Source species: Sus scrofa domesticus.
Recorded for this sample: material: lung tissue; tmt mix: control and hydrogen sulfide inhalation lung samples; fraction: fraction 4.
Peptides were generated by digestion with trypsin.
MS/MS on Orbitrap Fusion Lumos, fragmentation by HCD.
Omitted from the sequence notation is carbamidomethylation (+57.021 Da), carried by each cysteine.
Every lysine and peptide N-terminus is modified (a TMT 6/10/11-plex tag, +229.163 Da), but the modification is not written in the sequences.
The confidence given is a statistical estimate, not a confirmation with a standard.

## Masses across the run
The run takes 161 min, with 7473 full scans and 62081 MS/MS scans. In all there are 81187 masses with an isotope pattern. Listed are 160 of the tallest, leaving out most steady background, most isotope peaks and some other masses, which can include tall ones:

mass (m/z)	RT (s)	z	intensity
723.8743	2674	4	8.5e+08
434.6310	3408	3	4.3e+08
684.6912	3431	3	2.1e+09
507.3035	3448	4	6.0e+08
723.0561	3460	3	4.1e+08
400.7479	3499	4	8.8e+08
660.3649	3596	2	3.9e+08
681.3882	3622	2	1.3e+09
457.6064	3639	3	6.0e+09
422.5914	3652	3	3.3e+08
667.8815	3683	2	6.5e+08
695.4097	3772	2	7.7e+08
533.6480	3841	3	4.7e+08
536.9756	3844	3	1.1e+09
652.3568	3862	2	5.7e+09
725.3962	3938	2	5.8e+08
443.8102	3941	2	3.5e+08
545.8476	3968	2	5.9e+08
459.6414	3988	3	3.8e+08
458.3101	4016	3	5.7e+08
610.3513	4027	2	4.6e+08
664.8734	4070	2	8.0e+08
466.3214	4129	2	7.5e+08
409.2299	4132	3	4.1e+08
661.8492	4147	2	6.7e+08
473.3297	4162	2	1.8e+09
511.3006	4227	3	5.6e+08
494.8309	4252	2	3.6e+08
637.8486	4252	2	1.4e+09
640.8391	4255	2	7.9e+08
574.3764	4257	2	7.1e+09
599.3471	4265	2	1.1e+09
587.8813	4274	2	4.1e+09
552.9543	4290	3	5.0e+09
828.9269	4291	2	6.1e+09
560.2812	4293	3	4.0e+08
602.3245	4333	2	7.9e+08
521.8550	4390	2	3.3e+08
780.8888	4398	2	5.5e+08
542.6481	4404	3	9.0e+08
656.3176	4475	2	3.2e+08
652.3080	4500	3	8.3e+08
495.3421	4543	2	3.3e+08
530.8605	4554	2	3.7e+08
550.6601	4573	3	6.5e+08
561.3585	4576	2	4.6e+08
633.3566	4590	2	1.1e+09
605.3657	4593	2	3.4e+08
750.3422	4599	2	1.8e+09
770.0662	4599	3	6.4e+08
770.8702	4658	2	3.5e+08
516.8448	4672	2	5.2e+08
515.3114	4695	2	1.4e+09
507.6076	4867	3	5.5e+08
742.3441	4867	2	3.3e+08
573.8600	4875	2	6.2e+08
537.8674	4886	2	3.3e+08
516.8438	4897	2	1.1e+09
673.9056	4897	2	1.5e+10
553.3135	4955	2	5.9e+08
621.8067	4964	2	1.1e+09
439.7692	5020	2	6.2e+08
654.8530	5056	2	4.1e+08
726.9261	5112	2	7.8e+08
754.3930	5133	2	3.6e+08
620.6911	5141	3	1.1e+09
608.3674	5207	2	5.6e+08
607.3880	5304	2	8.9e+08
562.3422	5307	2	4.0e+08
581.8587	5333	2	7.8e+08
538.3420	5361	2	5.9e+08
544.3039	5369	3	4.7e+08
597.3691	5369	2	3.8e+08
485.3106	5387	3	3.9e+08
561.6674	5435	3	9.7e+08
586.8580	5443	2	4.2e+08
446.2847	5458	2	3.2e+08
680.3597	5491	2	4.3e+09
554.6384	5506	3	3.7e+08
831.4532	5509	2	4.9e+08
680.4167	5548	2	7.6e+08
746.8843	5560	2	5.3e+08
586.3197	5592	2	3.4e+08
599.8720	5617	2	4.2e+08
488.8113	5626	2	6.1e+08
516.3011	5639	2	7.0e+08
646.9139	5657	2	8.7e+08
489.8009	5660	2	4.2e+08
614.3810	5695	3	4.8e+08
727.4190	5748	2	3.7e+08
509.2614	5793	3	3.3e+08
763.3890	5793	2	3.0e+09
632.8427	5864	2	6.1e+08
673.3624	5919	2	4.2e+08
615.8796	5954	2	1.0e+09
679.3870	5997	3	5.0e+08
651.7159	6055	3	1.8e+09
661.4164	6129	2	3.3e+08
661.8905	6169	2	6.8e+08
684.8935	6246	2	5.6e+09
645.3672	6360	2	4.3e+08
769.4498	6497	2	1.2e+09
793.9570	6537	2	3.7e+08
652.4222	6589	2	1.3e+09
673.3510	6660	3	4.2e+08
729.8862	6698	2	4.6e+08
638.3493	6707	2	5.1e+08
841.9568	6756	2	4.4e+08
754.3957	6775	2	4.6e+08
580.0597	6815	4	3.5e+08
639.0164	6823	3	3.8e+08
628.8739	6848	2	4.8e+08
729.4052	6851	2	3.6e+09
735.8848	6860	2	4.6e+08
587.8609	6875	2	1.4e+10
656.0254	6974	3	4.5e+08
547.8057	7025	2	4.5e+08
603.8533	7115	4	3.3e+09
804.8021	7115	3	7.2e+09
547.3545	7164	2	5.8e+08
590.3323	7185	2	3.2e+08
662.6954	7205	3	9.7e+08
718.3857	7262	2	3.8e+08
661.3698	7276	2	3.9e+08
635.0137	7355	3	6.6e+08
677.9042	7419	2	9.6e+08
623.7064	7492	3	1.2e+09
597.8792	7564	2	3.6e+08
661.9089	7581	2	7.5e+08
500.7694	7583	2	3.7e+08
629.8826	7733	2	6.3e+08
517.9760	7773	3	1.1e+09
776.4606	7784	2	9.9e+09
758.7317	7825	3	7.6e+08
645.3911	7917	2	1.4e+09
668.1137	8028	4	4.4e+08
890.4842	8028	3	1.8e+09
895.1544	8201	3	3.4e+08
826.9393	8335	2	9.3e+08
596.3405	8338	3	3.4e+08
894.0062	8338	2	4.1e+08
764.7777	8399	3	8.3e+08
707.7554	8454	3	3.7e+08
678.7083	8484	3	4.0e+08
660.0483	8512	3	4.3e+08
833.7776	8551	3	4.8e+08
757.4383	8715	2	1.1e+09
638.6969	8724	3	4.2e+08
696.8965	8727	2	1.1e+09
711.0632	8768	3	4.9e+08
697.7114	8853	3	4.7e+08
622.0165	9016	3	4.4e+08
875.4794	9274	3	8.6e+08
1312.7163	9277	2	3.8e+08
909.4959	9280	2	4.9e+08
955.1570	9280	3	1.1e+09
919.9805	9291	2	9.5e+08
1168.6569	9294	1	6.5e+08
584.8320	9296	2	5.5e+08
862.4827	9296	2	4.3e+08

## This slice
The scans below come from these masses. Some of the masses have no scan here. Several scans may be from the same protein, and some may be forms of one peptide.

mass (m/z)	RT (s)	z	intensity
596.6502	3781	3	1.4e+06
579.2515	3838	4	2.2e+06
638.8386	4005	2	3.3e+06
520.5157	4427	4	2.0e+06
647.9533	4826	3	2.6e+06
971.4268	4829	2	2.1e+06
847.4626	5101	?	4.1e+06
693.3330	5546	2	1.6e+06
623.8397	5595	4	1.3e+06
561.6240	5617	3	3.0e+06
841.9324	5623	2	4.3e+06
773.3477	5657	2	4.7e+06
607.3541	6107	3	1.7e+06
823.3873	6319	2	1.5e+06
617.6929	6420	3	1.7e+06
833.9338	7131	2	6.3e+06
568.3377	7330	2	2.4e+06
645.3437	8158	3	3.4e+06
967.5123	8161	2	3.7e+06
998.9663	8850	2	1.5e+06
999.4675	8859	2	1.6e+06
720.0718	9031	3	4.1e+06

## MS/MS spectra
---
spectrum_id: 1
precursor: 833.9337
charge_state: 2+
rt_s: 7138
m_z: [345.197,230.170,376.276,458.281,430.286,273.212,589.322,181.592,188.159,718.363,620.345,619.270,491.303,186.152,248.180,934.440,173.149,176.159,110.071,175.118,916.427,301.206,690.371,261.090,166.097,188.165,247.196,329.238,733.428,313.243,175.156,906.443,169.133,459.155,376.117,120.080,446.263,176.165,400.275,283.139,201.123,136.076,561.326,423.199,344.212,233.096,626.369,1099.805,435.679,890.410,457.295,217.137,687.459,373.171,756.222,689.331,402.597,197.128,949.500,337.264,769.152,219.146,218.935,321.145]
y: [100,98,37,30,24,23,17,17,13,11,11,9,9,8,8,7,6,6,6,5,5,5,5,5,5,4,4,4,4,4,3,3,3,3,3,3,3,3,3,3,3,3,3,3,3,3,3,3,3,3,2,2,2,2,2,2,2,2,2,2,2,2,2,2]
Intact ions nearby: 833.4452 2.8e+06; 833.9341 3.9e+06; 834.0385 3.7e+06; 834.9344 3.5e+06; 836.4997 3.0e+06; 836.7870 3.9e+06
Matches: {"DIMEDTIEDK": "high"}
Ion assignments: 376.276 y1 | 491.303 y2 | 620.345 y3 | 733.428 y4 | 949.500 y6 | 345.197 b1 | 458.281 b2 | 589.322 b3 | 718.363 b4 | 934.440 b6 | 916.427 b6-H2O | 430.286 a2 | 561.326 a3 | 690.371 a4 | 906.443 a6 | 233.096 ME-CO internal | 261.090 ME internal | 376.117 MED internal | 230.170 tag ion

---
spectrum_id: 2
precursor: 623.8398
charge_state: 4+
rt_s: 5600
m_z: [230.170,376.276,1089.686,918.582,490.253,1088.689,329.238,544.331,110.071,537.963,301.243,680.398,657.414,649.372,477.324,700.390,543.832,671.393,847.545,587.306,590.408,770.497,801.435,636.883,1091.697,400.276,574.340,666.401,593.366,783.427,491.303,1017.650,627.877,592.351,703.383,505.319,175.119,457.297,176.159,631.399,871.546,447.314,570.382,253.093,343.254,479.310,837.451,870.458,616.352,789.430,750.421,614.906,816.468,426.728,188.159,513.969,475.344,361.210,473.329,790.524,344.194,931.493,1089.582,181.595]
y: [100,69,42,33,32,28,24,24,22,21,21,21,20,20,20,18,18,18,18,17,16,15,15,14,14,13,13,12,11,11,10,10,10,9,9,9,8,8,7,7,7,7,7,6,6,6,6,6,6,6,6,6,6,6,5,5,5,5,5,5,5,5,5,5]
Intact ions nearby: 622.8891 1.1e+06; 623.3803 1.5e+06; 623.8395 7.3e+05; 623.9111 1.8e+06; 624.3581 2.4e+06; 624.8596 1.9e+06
Matches: {"GALKEEVSSHDLEM(ox)DK picked at isotope +1": "high"}
Ion assignments: 376.276 y1 | 491.303 y2 | 479.310 b5^2+ | 543.832 b6^2+ | 593.366 b7^2+ | 636.883 b8^2+ | 680.398 b9^2+ | 537.963 b11^3+ | 574.340 y3-CH4SO | 703.383 y4-CH4SO | 816.468 y5-CH4SO | 931.493 y6-CH4SO | 627.877 b8-H2O^2+ | 671.393 b9-H2O^2+ | 616.352 KEE internal | 110.071 Imm-H | 230.170 tag ion | 544.331 b6^2+ M+1

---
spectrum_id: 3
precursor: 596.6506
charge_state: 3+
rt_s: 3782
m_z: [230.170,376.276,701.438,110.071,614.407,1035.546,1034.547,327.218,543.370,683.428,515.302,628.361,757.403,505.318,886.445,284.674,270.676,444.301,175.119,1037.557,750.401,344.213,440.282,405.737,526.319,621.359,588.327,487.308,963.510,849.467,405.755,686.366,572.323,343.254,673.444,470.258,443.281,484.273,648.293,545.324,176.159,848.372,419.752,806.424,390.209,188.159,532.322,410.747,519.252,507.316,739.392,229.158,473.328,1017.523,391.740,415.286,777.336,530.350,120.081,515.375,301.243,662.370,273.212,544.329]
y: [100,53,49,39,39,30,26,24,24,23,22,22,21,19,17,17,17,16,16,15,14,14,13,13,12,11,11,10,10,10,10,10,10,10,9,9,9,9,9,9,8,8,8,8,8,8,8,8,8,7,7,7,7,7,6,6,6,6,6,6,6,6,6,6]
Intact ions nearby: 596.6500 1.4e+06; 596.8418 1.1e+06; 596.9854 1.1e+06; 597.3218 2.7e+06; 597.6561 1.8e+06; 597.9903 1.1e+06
Matches: none found

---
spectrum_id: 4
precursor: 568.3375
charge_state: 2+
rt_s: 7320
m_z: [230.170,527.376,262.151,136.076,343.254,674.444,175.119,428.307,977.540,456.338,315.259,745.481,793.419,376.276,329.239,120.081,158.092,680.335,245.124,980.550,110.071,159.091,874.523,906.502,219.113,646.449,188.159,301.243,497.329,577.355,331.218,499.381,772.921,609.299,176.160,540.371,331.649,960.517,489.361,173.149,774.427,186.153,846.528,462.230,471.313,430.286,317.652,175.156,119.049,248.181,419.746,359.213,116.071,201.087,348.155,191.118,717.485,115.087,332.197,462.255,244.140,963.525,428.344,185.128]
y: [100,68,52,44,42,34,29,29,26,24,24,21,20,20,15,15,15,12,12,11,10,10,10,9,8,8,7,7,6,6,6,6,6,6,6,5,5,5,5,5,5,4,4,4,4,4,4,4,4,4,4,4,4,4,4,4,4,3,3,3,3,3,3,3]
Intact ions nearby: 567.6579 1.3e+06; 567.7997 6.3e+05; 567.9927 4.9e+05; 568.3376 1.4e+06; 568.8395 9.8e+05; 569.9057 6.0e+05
Matches: {"LLAFAESR": "high"}
Ion assignments: 175.119 y1 | 262.151 y2 | 462.230 y4 | 609.299 y5 | 680.335 y6 | 793.419 y7 | 343.254 b1 | 456.338 b2 | 527.376 b3 | 674.444 b4 | 745.481 b5 | 874.523 b6 | 158.092 y1-NH3 | 244.140 y2-H2O | 245.124 y2-NH3 | 315.259 a1 | 428.344 a2 | 499.381 a3 | 646.449 a4 | 717.485 a5 | 846.528 a6 | 185.128 LA internal | 191.118 AF-CO internal | 201.087 AE internal | 219.113 AF internal | 332.197 LAF internal | 348.155 FAE internal | 120.081 Imm-F | 230.170 tag ion

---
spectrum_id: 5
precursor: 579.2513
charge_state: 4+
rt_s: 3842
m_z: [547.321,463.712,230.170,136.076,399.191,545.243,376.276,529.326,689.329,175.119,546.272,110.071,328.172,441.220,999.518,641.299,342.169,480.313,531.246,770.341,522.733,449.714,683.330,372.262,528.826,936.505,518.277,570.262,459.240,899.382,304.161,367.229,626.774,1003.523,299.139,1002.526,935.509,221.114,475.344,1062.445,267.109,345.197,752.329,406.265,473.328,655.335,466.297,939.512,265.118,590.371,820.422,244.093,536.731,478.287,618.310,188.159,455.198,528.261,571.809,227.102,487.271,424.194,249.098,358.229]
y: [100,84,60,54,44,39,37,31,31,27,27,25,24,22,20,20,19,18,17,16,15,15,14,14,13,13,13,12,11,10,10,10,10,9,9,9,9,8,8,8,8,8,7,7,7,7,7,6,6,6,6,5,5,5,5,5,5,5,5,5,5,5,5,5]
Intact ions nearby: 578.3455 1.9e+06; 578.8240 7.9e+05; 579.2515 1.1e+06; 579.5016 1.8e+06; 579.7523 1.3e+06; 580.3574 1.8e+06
Matches: {"DNSHNEYYYEEAEHER": "high"}
Ion assignments: 175.119 y1 | 304.161 y2 | 441.220 y3 | 221.114 y3^2+ | 570.262 y4 | 641.299 y5 | 770.341 y6 | 899.382 y7 | 1062.445 y8 | 345.197 b1 | 459.240 b2 | 546.272 b3 | 683.330 b4 | 342.169 b4^2+ | 399.191 b5^2+ | 463.712 b6^2+ | 545.243 b7^2+ | 626.774 b8^2+ | 424.194 y3-NH3 | 752.329 y6-H2O | 528.261 b3-H2O | 455.198 b6-NH3^2+ | 536.731 b7-NH3^2+ | 518.277 a3 | 655.335 a4 | 244.093 NE internal | 249.098 EH-H2O internal | 267.109 EH internal | 110.071 Imm-H | 136.076 Imm-Y | 230.170 tag ion

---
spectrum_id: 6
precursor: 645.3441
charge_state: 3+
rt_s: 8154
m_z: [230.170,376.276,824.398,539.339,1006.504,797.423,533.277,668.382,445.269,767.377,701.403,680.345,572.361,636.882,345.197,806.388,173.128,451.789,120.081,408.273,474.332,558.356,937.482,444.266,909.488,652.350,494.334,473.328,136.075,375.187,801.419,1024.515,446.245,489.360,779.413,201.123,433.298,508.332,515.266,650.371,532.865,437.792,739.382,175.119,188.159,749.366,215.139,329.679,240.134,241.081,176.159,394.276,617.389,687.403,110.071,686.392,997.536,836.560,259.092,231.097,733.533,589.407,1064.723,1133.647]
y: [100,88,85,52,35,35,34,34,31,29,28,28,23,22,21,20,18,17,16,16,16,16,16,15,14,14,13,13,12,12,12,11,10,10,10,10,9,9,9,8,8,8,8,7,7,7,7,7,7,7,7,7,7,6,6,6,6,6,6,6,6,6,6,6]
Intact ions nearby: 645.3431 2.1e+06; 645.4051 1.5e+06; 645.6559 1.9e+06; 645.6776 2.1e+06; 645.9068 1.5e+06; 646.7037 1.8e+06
Matches: {"DTSFSGLSLEEYK": "high"}
Ion assignments: 376.276 y1 | 539.339 y2 | 668.382 y3 | 797.423 y4 | 997.536 y6 | 345.197 b1 | 446.245 b2 | 533.277 b3 | 680.345 b4 | 767.377 b5 | 824.398 b6 | 937.482 b7 | 1024.515 b8 | 650.371 y3-H2O | 779.413 y4-H2O | 515.266 b3-H2O | 749.366 b5-H2O | 806.388 b6-H2O | 1006.504 b8-H2O | 652.350 a4 | 739.382 a5 | 909.488 a7 | 173.128 LS-CO internal | 201.123 LS internal | 231.097 EE-CO internal | 241.081 EE-H2O internal | 259.092 EE internal | 120.081 Imm-F | 136.075 Imm-Y | 230.170 tag ion

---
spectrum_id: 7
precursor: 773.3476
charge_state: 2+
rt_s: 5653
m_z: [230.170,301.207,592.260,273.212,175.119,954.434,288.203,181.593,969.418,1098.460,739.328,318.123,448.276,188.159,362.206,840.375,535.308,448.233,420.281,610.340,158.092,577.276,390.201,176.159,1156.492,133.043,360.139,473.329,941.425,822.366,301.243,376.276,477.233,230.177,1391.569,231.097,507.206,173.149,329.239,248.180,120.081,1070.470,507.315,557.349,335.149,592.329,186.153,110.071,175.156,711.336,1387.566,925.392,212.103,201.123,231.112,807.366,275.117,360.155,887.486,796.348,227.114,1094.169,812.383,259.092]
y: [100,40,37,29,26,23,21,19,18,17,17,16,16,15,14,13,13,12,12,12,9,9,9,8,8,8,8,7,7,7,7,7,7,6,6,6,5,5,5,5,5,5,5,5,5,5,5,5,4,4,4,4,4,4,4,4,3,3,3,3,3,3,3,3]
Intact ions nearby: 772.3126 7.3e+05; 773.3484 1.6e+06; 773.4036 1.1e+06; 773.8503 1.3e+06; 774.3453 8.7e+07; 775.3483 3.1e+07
Matches: {"CSDFTEEICR": "high"}
Ion assignments: 175.119 y1 | 335.149 y2 | 448.233 y3 | 577.276 y4 | 807.366 y6 | 954.434 y7 | 1156.492 y9 | 390.201 b1 | 477.233 b2 | 592.260 b3 | 739.328 b4 | 840.375 b5 | 969.418 b6 | 1098.460 b7 | 158.092 y1-NH3 | 318.123 y2-NH3 | 822.366 b5-H2O | 362.206 a1 | 711.336 a4 | 812.383 a5 | 941.425 a6 | 1070.470 a7 | 360.139 TEE internal | 507.206 FTEE internal | 120.081 Imm-F | 133.043 Imm-C(cam) | 230.170 tag ion

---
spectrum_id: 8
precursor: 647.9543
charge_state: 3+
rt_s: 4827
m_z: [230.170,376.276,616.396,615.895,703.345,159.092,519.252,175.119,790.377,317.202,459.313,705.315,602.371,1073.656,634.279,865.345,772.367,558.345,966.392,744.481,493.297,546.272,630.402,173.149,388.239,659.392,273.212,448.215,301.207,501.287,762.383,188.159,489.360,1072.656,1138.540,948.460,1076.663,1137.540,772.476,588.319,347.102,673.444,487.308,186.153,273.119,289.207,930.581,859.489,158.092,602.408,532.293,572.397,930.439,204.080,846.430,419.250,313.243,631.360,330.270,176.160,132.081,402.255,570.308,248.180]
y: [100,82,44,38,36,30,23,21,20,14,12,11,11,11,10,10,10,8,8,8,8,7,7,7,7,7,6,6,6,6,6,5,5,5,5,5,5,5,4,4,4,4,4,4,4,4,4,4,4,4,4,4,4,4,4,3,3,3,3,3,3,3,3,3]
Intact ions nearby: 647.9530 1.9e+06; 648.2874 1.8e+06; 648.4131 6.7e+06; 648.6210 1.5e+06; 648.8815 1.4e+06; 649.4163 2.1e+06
Matches: {"SPSSDSWTCADASADR": "high"}
Ion assignments: 175.119 y1 | 448.215 y4 | 519.252 y5 | 634.279 y6 | 705.315 y7 | 865.345 y8 | 966.392 y9 | 317.202 b1 | 501.287 b3 | 588.319 b4 | 703.345 b5 | 790.377 b6 | 158.092 y1-NH3 | 273.119 y2-NH3 | 570.308 b4-H2O | 772.367 b6-H2O | 289.207 a1 | 762.383 a6 | 347.102 CAD internal | 159.092 Imm-W | 230.170 tag ion

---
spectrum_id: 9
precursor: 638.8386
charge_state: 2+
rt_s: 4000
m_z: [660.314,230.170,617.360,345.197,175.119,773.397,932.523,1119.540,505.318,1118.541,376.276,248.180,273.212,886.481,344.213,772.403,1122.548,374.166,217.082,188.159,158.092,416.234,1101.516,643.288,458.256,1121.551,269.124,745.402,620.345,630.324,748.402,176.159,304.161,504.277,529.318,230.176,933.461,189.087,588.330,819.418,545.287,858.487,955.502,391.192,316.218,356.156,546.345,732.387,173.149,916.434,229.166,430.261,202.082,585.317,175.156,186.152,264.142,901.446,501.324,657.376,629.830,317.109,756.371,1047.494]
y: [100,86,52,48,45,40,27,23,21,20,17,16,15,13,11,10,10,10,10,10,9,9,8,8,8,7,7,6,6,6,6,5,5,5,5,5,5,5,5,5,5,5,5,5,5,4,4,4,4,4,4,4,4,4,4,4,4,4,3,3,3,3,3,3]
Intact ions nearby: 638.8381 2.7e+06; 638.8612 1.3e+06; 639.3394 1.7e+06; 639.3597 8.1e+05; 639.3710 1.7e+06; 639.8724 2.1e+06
Matches: {"NNSDLLSER": "high"}
Ion assignments: 175.119 y1 | 304.161 y2 | 391.192 y3 | 504.277 y4 | 617.360 y5 | 732.387 y6 | 819.418 y7 | 933.461 y8 | 344.213 b1 | 458.256 b2 | 545.287 b3 | 660.314 b4 | 773.397 b5 | 886.481 b6 | 158.092 y1-NH3 | 374.166 y3-NH3 | 916.434 y8-NH3 | 643.288 b4-NH3 | 756.371 b5-NH3 | 955.502 b7-H2O | 316.218 a1 | 430.261 a2 | 745.402 a5 | 858.487 a6 | 629.830 parent-H2O^2+ | 630.324 parent-NH3^2+ | 189.087 SE-CO internal | 202.082 NS internal | 217.082 SE internal | 317.109 NSD internal | 230.170 tag ion

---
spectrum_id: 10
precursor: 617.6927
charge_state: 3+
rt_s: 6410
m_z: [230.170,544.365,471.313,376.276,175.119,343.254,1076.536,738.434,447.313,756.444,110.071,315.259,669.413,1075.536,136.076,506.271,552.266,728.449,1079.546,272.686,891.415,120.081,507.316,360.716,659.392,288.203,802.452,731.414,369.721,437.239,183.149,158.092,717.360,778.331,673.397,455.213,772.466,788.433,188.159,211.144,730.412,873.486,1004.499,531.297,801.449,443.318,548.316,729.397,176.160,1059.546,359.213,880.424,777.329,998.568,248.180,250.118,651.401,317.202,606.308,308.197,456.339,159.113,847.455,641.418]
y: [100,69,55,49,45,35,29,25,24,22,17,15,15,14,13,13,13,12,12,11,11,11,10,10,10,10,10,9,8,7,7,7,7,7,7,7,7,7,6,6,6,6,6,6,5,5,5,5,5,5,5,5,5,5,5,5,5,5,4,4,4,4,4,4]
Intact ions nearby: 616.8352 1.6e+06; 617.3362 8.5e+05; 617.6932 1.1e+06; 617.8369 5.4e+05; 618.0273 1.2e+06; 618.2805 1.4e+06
Matches: {"LQPTSPPLEDPAK": "high"}
Ion assignments: 376.276 y1 | 447.313 y2 | 544.365 y3 | 272.686 y3^2+ | 659.392 y4 | 788.433 y5 | 998.568 y7 | 548.316 y8^2+ | 343.254 b1 | 471.313 b2 | 669.413 b4 | 756.444 b5 | 651.401 b4-H2O | 738.434 b5-H2O | 315.259 a1 | 443.318 a2 | 641.418 a4 | 728.449 a5 | 183.149 PL-CO internal | 211.144 PL internal | 308.197 PPL internal | 437.239 PPLE internal | 455.213 PLED internal | 552.266 PPLED internal | 230.170 tag ion

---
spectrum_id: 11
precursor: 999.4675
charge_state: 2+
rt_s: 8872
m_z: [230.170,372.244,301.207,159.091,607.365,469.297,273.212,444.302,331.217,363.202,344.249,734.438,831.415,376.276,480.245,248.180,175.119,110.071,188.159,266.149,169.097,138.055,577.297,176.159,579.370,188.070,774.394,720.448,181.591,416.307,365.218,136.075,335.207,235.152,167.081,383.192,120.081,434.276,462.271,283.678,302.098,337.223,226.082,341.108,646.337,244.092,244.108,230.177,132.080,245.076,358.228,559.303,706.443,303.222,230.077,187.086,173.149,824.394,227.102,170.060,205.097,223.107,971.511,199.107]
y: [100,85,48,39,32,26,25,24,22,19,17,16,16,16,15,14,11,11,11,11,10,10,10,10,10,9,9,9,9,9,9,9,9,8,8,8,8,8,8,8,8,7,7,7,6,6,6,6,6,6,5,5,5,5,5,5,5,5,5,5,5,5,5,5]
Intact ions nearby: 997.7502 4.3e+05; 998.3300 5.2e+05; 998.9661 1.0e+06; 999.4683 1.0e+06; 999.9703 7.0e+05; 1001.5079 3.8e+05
Matches: {"AAPPPAVDEGWDNQDW picked at isotope +1": "low"}
Ion assignments: 205.097 y1 | 301.207 b1 | 372.244 b2 | 469.297 b3 | 734.438 b6 | 187.086 y1-H2O | 273.212 a1 | 344.249 a2 | 706.443 a6 | 266.149 APP internal | 302.098 DEG internal | 363.202 APPP internal | 365.218 PPAV internal | 383.192 PAVD internal | 462.271 PPPAV internal | 480.245 PPAVD internal | 577.297 PPPAVD internal | 159.091 Imm-W | 230.170 tag ion

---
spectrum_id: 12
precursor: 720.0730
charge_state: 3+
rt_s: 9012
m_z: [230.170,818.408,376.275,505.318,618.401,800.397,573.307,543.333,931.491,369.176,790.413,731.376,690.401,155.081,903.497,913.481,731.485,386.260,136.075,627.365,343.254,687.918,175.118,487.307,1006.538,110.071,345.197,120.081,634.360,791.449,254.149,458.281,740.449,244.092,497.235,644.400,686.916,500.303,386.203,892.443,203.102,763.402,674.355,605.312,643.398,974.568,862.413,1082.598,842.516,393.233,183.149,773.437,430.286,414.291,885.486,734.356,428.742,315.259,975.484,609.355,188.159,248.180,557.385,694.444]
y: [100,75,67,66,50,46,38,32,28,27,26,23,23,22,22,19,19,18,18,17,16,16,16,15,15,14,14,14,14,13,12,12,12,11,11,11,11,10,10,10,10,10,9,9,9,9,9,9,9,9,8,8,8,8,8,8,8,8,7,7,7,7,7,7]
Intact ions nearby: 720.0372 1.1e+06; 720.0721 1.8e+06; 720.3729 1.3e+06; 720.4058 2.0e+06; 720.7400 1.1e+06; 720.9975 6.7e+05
Matches: {"DIDTGSIPGVDQLIEK": "high"}
Ion assignments: 376.275 y1 | 505.318 y2 | 618.401 y3 | 731.485 y4 | 974.568 y6 | 345.197 b1 | 458.281 b2 | 573.307 b3 | 674.355 b4 | 731.376 b5 | 818.408 b6 | 931.491 b7 | 487.307 y2-H2O | 842.516 y5-NH3 | 800.397 b6-H2O | 913.481 b7-H2O | 430.286 a2 | 790.413 a6 | 903.497 a7 | 155.081 PG internal | 244.092 DQ internal | 254.149 PGV internal | 369.176 PGVD internal | 497.235 PGVDQ internal | 230.170 tag ion
Probably mixed in: IAEFTTNLM(ox)EEEEK/3 at m/z 720.04, with 414.291 b2 | 543.333 b3 | 634.360 y3 | 690.401 b4 | 763.402 y4 | 791.449 b5 | 892.443 y5 | 1006.538 b7

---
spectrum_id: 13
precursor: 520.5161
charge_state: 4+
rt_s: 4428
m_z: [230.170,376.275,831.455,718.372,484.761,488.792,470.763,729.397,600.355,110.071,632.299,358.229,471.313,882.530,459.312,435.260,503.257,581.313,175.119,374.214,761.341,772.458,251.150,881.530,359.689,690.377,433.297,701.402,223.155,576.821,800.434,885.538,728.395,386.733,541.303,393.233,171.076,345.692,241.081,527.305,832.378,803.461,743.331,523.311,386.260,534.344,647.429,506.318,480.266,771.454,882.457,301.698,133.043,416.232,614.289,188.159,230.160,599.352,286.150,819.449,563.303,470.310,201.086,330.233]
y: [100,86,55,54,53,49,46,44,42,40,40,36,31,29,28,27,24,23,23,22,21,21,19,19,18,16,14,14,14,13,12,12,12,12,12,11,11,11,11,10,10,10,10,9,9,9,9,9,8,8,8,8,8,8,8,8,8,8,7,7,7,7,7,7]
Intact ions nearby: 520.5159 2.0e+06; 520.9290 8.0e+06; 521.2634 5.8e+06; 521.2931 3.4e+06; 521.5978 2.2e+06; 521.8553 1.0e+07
Matches: {"YSTHLHLAEDCM(ox)K": "high"}
Ion assignments: 376.275 y1 | 523.311 y2 | 393.233 b1 | 480.266 b2 | 581.313 b3 | 718.372 b4 | 359.689 b4^2+ | 831.455 b5 | 416.232 b5^2+ | 484.761 b6^2+ | 541.303 b7^2+ | 576.821 b8^2+ | 459.312 y2-CH4SO | 563.303 b3-H2O | 690.377 a4 | 803.461 a5 | 110.071 Imm-H | 133.043 Imm-C(cam) | 230.170 tag ion
Probably mixed in: QLEEAEEEAQR/3 at m/z 520.93, with 175.119 y1 | 374.214 y3 | 471.313 b2 | 503.257 y4 | 600.355 b3 | 632.299 y5 | 729.397 b4 | 761.341 y6 | 800.434 b5 | 832.378 y7

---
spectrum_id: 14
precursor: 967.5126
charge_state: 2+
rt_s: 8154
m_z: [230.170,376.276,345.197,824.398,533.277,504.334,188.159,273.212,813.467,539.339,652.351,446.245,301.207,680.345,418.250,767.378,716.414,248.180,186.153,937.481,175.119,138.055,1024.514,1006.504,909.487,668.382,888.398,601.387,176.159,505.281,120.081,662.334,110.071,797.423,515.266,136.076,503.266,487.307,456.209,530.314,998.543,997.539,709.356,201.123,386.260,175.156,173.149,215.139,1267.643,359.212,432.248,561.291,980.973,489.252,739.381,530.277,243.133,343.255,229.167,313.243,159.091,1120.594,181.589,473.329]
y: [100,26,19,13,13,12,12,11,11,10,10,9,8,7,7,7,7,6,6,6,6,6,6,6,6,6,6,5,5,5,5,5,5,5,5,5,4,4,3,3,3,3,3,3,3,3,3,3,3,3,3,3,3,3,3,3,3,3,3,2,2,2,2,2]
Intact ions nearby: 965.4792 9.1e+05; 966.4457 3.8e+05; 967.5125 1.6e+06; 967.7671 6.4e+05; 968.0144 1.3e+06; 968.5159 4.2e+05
Same neutral mass as scan 6, at another charge and at about the same time. Shared peaks include that scan's b6, b7, b8, y1, y2, y3, y4 and y6.
Matches: {"DTSFSGLSLEEYK": "high"}
Ion assignments: 376.276 y1 | 539.339 y2 | 668.382 y3 | 797.423 y4 | 997.539 y6 | 345.197 b1 | 446.245 b2 | 533.277 b3 | 680.345 b4 | 767.378 b5 | 824.398 b6 | 937.481 b7 | 1024.514 b8 | 515.266 b3-H2O | 662.334 b4-H2O | 1006.504 b8-H2O | 418.250 a2 | 505.281 a3 | 652.351 a4 | 739.381 a5 | 909.487 a7 | 120.081 Imm-F | 136.076 Imm-Y | 230.170 tag ion | 998.543 y6 M+1

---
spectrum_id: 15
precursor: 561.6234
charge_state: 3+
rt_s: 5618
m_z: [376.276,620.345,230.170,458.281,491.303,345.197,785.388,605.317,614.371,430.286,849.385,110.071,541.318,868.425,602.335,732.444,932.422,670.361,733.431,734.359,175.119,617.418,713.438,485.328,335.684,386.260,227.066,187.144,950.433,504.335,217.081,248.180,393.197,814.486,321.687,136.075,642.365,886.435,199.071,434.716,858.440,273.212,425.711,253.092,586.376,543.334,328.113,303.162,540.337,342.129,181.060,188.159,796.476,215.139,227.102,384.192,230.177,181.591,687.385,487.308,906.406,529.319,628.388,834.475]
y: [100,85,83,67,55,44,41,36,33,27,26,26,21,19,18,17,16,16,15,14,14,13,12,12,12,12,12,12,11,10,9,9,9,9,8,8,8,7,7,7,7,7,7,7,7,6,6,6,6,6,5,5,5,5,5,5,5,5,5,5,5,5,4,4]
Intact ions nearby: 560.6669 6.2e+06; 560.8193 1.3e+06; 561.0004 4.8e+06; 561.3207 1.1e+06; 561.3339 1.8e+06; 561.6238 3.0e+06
Relative to scan 1, the neutral mass is about 16.00 Da heavier. The peaks in common include that scan's b1, b2, y1, y2, y3 and y4. Moved by the same mass: scan 1's b3 to 605.317, b4 to 734.359, b6 to 950.433.
Matches: {"DIM(ox)EDTIEDK": "high"}
Ion assignments: 376.276 y1 | 491.303 y2 | 620.345 y3 | 733.431 y4 | 834.475 y5 | 345.197 b1 | 458.281 b2 | 605.317 b3 | 734.359 b4 | 849.385 b5 | 950.433 b6 | 602.335 y3-H2O | 541.318 b3-CH4SO | 670.361 b4-CH4SO | 785.388 b5-CH4SO | 886.435 b6-CH4SO | 932.422 b6-H2O | 430.286 a2 | 187.144 TI-CO internal | 199.071 DT-H2O internal | 215.139 TI internal | 217.081 DT internal | 230.170 tag ion
Probably mixed in: GVVEVTHDLQK/3 at m/z 561.67, with 386.260 b2 | 485.328 b3 | 504.335 y2 | 614.371 b4 | 617.418 y3 | 713.438 b5 | 732.444 y4 | 814.486 b6

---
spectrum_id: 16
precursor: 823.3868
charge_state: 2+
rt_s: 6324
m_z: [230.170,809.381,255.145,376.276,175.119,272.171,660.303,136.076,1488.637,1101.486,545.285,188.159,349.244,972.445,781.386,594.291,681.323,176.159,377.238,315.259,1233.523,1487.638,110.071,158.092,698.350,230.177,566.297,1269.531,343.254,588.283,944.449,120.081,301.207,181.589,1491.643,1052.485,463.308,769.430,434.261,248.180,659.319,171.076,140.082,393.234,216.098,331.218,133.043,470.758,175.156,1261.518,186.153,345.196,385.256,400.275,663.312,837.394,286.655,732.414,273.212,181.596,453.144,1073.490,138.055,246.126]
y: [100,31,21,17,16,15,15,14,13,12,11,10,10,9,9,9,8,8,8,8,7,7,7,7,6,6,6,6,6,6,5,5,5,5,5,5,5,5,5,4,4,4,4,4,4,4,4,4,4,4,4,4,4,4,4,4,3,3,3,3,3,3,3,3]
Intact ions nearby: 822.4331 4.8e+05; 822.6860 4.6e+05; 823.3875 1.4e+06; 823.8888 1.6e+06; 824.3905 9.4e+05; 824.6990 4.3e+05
Matches: {"FGCSQYECLPR": "high"}
Ion assignments: 175.119 y1 | 272.171 y2 | 385.256 y3 | 545.285 y4 | 837.394 y6 | 1052.485 y8 | 1269.531 y10 | 377.238 b1 | 434.261 b2 | 594.291 b3 | 681.323 b4 | 809.381 b5 | 972.445 b6 | 1101.486 b7 | 1261.518 b8 | 158.092 y1-NH3 | 255.145 y2-NH3 | 663.312 b4-H2O | 349.244 a1 | 566.297 a3 | 781.386 a5 | 944.449 a6 | 1073.490 a7 | 1233.523 a8 | 453.144 YEC internal | 120.081 Imm-F | 133.043 Imm-C(cam) | 136.076 Imm-Y | 230.170 tag ion

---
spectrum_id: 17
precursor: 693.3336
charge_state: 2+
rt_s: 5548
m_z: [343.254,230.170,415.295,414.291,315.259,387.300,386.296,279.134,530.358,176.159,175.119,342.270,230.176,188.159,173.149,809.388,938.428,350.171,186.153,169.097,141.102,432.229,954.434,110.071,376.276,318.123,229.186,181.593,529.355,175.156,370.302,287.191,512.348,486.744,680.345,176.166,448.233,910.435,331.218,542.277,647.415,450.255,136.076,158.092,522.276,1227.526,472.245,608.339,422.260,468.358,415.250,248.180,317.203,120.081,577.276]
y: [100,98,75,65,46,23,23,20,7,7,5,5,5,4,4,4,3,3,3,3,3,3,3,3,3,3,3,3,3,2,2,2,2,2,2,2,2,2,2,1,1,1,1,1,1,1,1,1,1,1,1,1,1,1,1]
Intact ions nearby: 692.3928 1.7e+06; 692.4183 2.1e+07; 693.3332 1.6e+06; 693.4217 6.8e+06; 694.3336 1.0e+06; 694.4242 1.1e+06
Relative to scan 7, this peptide measures about 160.03 Da lighter. Recurring here: that scan's y1, y3, y4 and y7. Moved by the same mass: scan 7's b2 to 317.203 (b1 here), b3 to 432.229 (b2 here), b5 to 680.345 (b4 here), b6 to 809.388 (b5 here), b7 to 938.428 (b6 here).
Matches: {"SDFTEEICR": "fairly high"}
Ion assignments: 175.119 y1 | 448.233 y3 | 577.276 y4 | 954.434 y7 | 317.203 b1 | 432.229 b2 | 680.345 b4 | 809.388 b5 | 938.428 b6 | 158.092 y1-NH3 | 318.123 y2-NH3 | 910.435 a6 | 120.081 Imm-F | 230.170 tag ion

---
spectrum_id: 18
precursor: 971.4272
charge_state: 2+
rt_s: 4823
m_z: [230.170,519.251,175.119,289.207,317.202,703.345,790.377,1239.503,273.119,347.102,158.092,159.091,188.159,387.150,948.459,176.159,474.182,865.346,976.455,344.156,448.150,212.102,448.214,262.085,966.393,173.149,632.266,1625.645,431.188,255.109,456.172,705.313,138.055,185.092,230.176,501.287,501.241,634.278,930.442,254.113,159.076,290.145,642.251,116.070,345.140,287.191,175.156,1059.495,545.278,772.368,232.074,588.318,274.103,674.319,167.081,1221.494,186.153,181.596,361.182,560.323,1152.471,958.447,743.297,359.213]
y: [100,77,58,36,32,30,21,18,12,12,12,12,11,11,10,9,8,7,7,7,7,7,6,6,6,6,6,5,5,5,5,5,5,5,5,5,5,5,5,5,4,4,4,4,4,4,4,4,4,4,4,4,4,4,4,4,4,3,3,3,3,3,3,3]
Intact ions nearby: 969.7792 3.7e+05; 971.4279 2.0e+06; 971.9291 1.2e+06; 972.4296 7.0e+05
Same neutral mass as scan 8, at another charge and at about the same time. The peaks in common include scan 8's b6, y1, y4, y5, y6, y7, y8 and y9.
Matches: {"SPSSDSWTCADASADR": "high"}
Ion assignments: 175.119 y1 | 290.145 y2 | 361.182 y3 | 448.214 y4 | 519.251 y5 | 634.278 y6 | 705.313 y7 | 865.346 y8 | 966.393 y9 | 1152.471 y10 | 1239.503 y11 | 1625.645 y15 | 317.202 b1 | 501.287 b3 | 588.318 b4 | 703.345 b5 | 790.377 b6 | 976.455 b7 | 158.092 y1-NH3 | 273.119 y2-NH3 | 344.156 y3-NH3 | 431.188 y4-NH3 | 501.241 y5-H2O | 1221.494 y11-H2O | 772.368 b6-H2O | 958.447 b7-H2O | 1059.495 b8-H2O | 289.207 a1 | 560.323 a4 | 948.459 a7 | 159.076 AS internal | 167.081 PS-H2O internal | 185.092 PS internal | 232.074 CA internal | 262.085 TC internal | 274.103 DAS internal | 345.140 ADAS internal | 347.102 CAD internal | 387.150 PSSD internal | 448.150 TCAD internal | 474.182 PSSDS internal | 159.091 Imm-W | 230.170 tag ion

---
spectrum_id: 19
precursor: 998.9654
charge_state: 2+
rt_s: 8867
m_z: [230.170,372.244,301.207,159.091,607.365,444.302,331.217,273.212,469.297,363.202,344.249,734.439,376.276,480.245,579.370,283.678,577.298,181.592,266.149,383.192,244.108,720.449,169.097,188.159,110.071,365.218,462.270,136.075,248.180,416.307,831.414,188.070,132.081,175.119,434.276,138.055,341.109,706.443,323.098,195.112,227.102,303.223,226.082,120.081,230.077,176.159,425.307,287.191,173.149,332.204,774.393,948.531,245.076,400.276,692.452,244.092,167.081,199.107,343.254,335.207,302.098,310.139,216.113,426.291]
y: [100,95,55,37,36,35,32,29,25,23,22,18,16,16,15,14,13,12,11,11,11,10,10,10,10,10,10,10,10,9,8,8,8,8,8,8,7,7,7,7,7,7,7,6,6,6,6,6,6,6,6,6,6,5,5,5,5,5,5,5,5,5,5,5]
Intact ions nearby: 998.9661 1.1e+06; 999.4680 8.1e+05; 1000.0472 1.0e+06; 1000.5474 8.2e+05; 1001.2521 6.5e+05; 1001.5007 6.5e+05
Matches: {"AAPPPAVDEGWDNQDW": "low"}
Ion assignments: 301.207 b1 | 372.244 b2 | 469.297 b3 | 734.439 b6 | 948.531 b8 | 273.212 a1 | 344.249 a2 | 706.443 a6 | 266.149 APP internal | 302.098 DEG internal | 363.202 APPP internal | 365.218 PPAV internal | 383.192 PAVD internal | 462.270 PPPAV internal | 480.245 PPAVD internal | 577.298 PPPAVD internal | 159.091 Imm-W | 230.170 tag ion

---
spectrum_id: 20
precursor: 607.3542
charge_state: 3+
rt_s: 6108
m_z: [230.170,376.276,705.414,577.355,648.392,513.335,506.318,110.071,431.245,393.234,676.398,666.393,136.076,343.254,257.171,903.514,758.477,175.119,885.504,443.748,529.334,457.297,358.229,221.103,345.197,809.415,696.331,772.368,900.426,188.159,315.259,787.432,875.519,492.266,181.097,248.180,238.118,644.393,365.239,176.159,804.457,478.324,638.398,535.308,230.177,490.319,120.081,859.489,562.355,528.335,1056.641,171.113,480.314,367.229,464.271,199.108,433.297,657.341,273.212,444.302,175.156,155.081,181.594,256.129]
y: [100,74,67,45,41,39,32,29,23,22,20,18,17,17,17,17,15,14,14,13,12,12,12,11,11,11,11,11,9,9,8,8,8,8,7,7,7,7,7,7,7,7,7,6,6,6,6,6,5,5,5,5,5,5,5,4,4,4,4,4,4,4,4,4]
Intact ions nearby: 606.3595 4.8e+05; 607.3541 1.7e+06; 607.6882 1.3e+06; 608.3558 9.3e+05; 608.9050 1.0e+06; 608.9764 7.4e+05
Matches: {"YLAAGPTIQYHK": "high"}
Ion assignments: 376.276 y1 | 513.335 y2 | 257.171 y2^2+ | 676.398 y3 | 804.457 y4 | 393.234 b1 | 506.318 b2 | 577.355 b3 | 648.392 b4 | 705.414 b5 | 903.514 b7 | 787.432 y4-NH3 | 885.504 b7-H2O | 365.239 a1 | 478.324 a2 | 875.519 a7 | 155.081 GP internal | 171.113 PT-CO internal | 181.097 PT-H2O internal | 199.108 PT internal | 238.118 GPT-H2O internal | 256.129 GPT internal | 110.071 Imm-H | 136.076 Imm-Y | 230.170 tag ion
Probably mixed in: SNPEDQILYQTER/3 at m/z 607.98, with 175.119 y1 | 431.245 b2 | 657.341 b4 | 696.331 y5 | 772.368 b5 | 809.415 y6 | 900.426 b6

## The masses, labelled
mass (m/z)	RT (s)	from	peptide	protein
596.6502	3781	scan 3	unassigned	-
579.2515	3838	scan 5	DNSHNEYYYEEAEHER	VANGL2
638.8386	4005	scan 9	NNSDLLSER	CGNL1
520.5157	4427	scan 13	YSTHLHLAEDCM(ox)K	Syntaxin-binding protein 1 (A0A8D0N3W7)
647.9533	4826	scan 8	SPSSDSWTCADASADR	ADP-ribosylation factor GTPase-activating protein 1 (A0A8D1QG45)
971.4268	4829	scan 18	SPSSDSWTCADASADR	ADP-ribosylation factor GTPase-activating protein 1 (A0A8D1QG45)
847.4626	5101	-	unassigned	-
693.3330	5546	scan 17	SDFTEEICR	IDH3A
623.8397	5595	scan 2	GALKEEVSSHDLEM(ox)DK picked at isotope +1	CGNL1
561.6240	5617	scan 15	DIM(ox)EDTIEDK	Syntaxin-binding protein 1 (A0A8D0N3W7)
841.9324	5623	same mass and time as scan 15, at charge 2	DIM(ox)EDTIEDK	Syntaxin-binding protein 1 (A0A8D0N3W7)
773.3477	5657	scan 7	CSDFTEEICR	IDH3A
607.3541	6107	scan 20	YLAAGPTIQYHK	VANGL2
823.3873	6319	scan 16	FGCSQYECLPR	RECK
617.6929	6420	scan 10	LQPTSPPLEDPAK	CGNL1
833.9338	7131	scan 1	DIMEDTIEDK	Syntaxin-binding protein 1 (A0A8D0N3W7)
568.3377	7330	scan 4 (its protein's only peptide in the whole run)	LLAFAESR	NAT14 (rests on one peptide)
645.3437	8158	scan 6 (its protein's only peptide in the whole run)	DTSFSGLSLEEYK	Mitochondrial nucleoid factor 1 (A0A8D0PKQ6) (rests on one peptide)
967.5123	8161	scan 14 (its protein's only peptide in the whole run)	DTSFSGLSLEEYK	Mitochondrial nucleoid factor 1 (A0A8D0PKQ6) (rests on one peptide)
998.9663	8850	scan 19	AAPPPAVDEGWDNQDW (uncertain)	ADP-ribosylation factor GTPase-activating protein 1 (A0A8D1QG45), if the peptide is right
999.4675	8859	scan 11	AAPPPAVDEGWDNQDW picked at isotope +1 (uncertain)	ADP-ribosylation factor GTPase-activating protein 1 (A0A8D1QG45), if the peptide is right
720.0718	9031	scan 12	DIDTGSIPGVDQLIEK	CGNL1

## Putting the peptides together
- Scans 1, 13 and 15: 2 peptides of Syntaxin-binding protein 1 (A0A8D0N3W7). These scans cover residues 409-421 and 549-558 of its 659 residues.
- Scans 2, 9, 10 and 12: 4 peptides of Cingulin like 1 (CGNL1, A0A286ZRZ8). These scans cover residues 199-211, 343-358, 757-772 and 1074-1082 of its 1294 residues.
- Scans 5 and 20: 2 peptides of Vang-like protein (VANGL2, A0A8D0QG10). These scans cover residues 335-350 and 441-452 of its 521 residues.
- Scans 7 and 17: 2 peptides of Isocitrate dehydrogenase [NAD] subunit alpha, mitochondrial (IDH3A, P56471). These scans cover residues 351-360 of its 366 residues.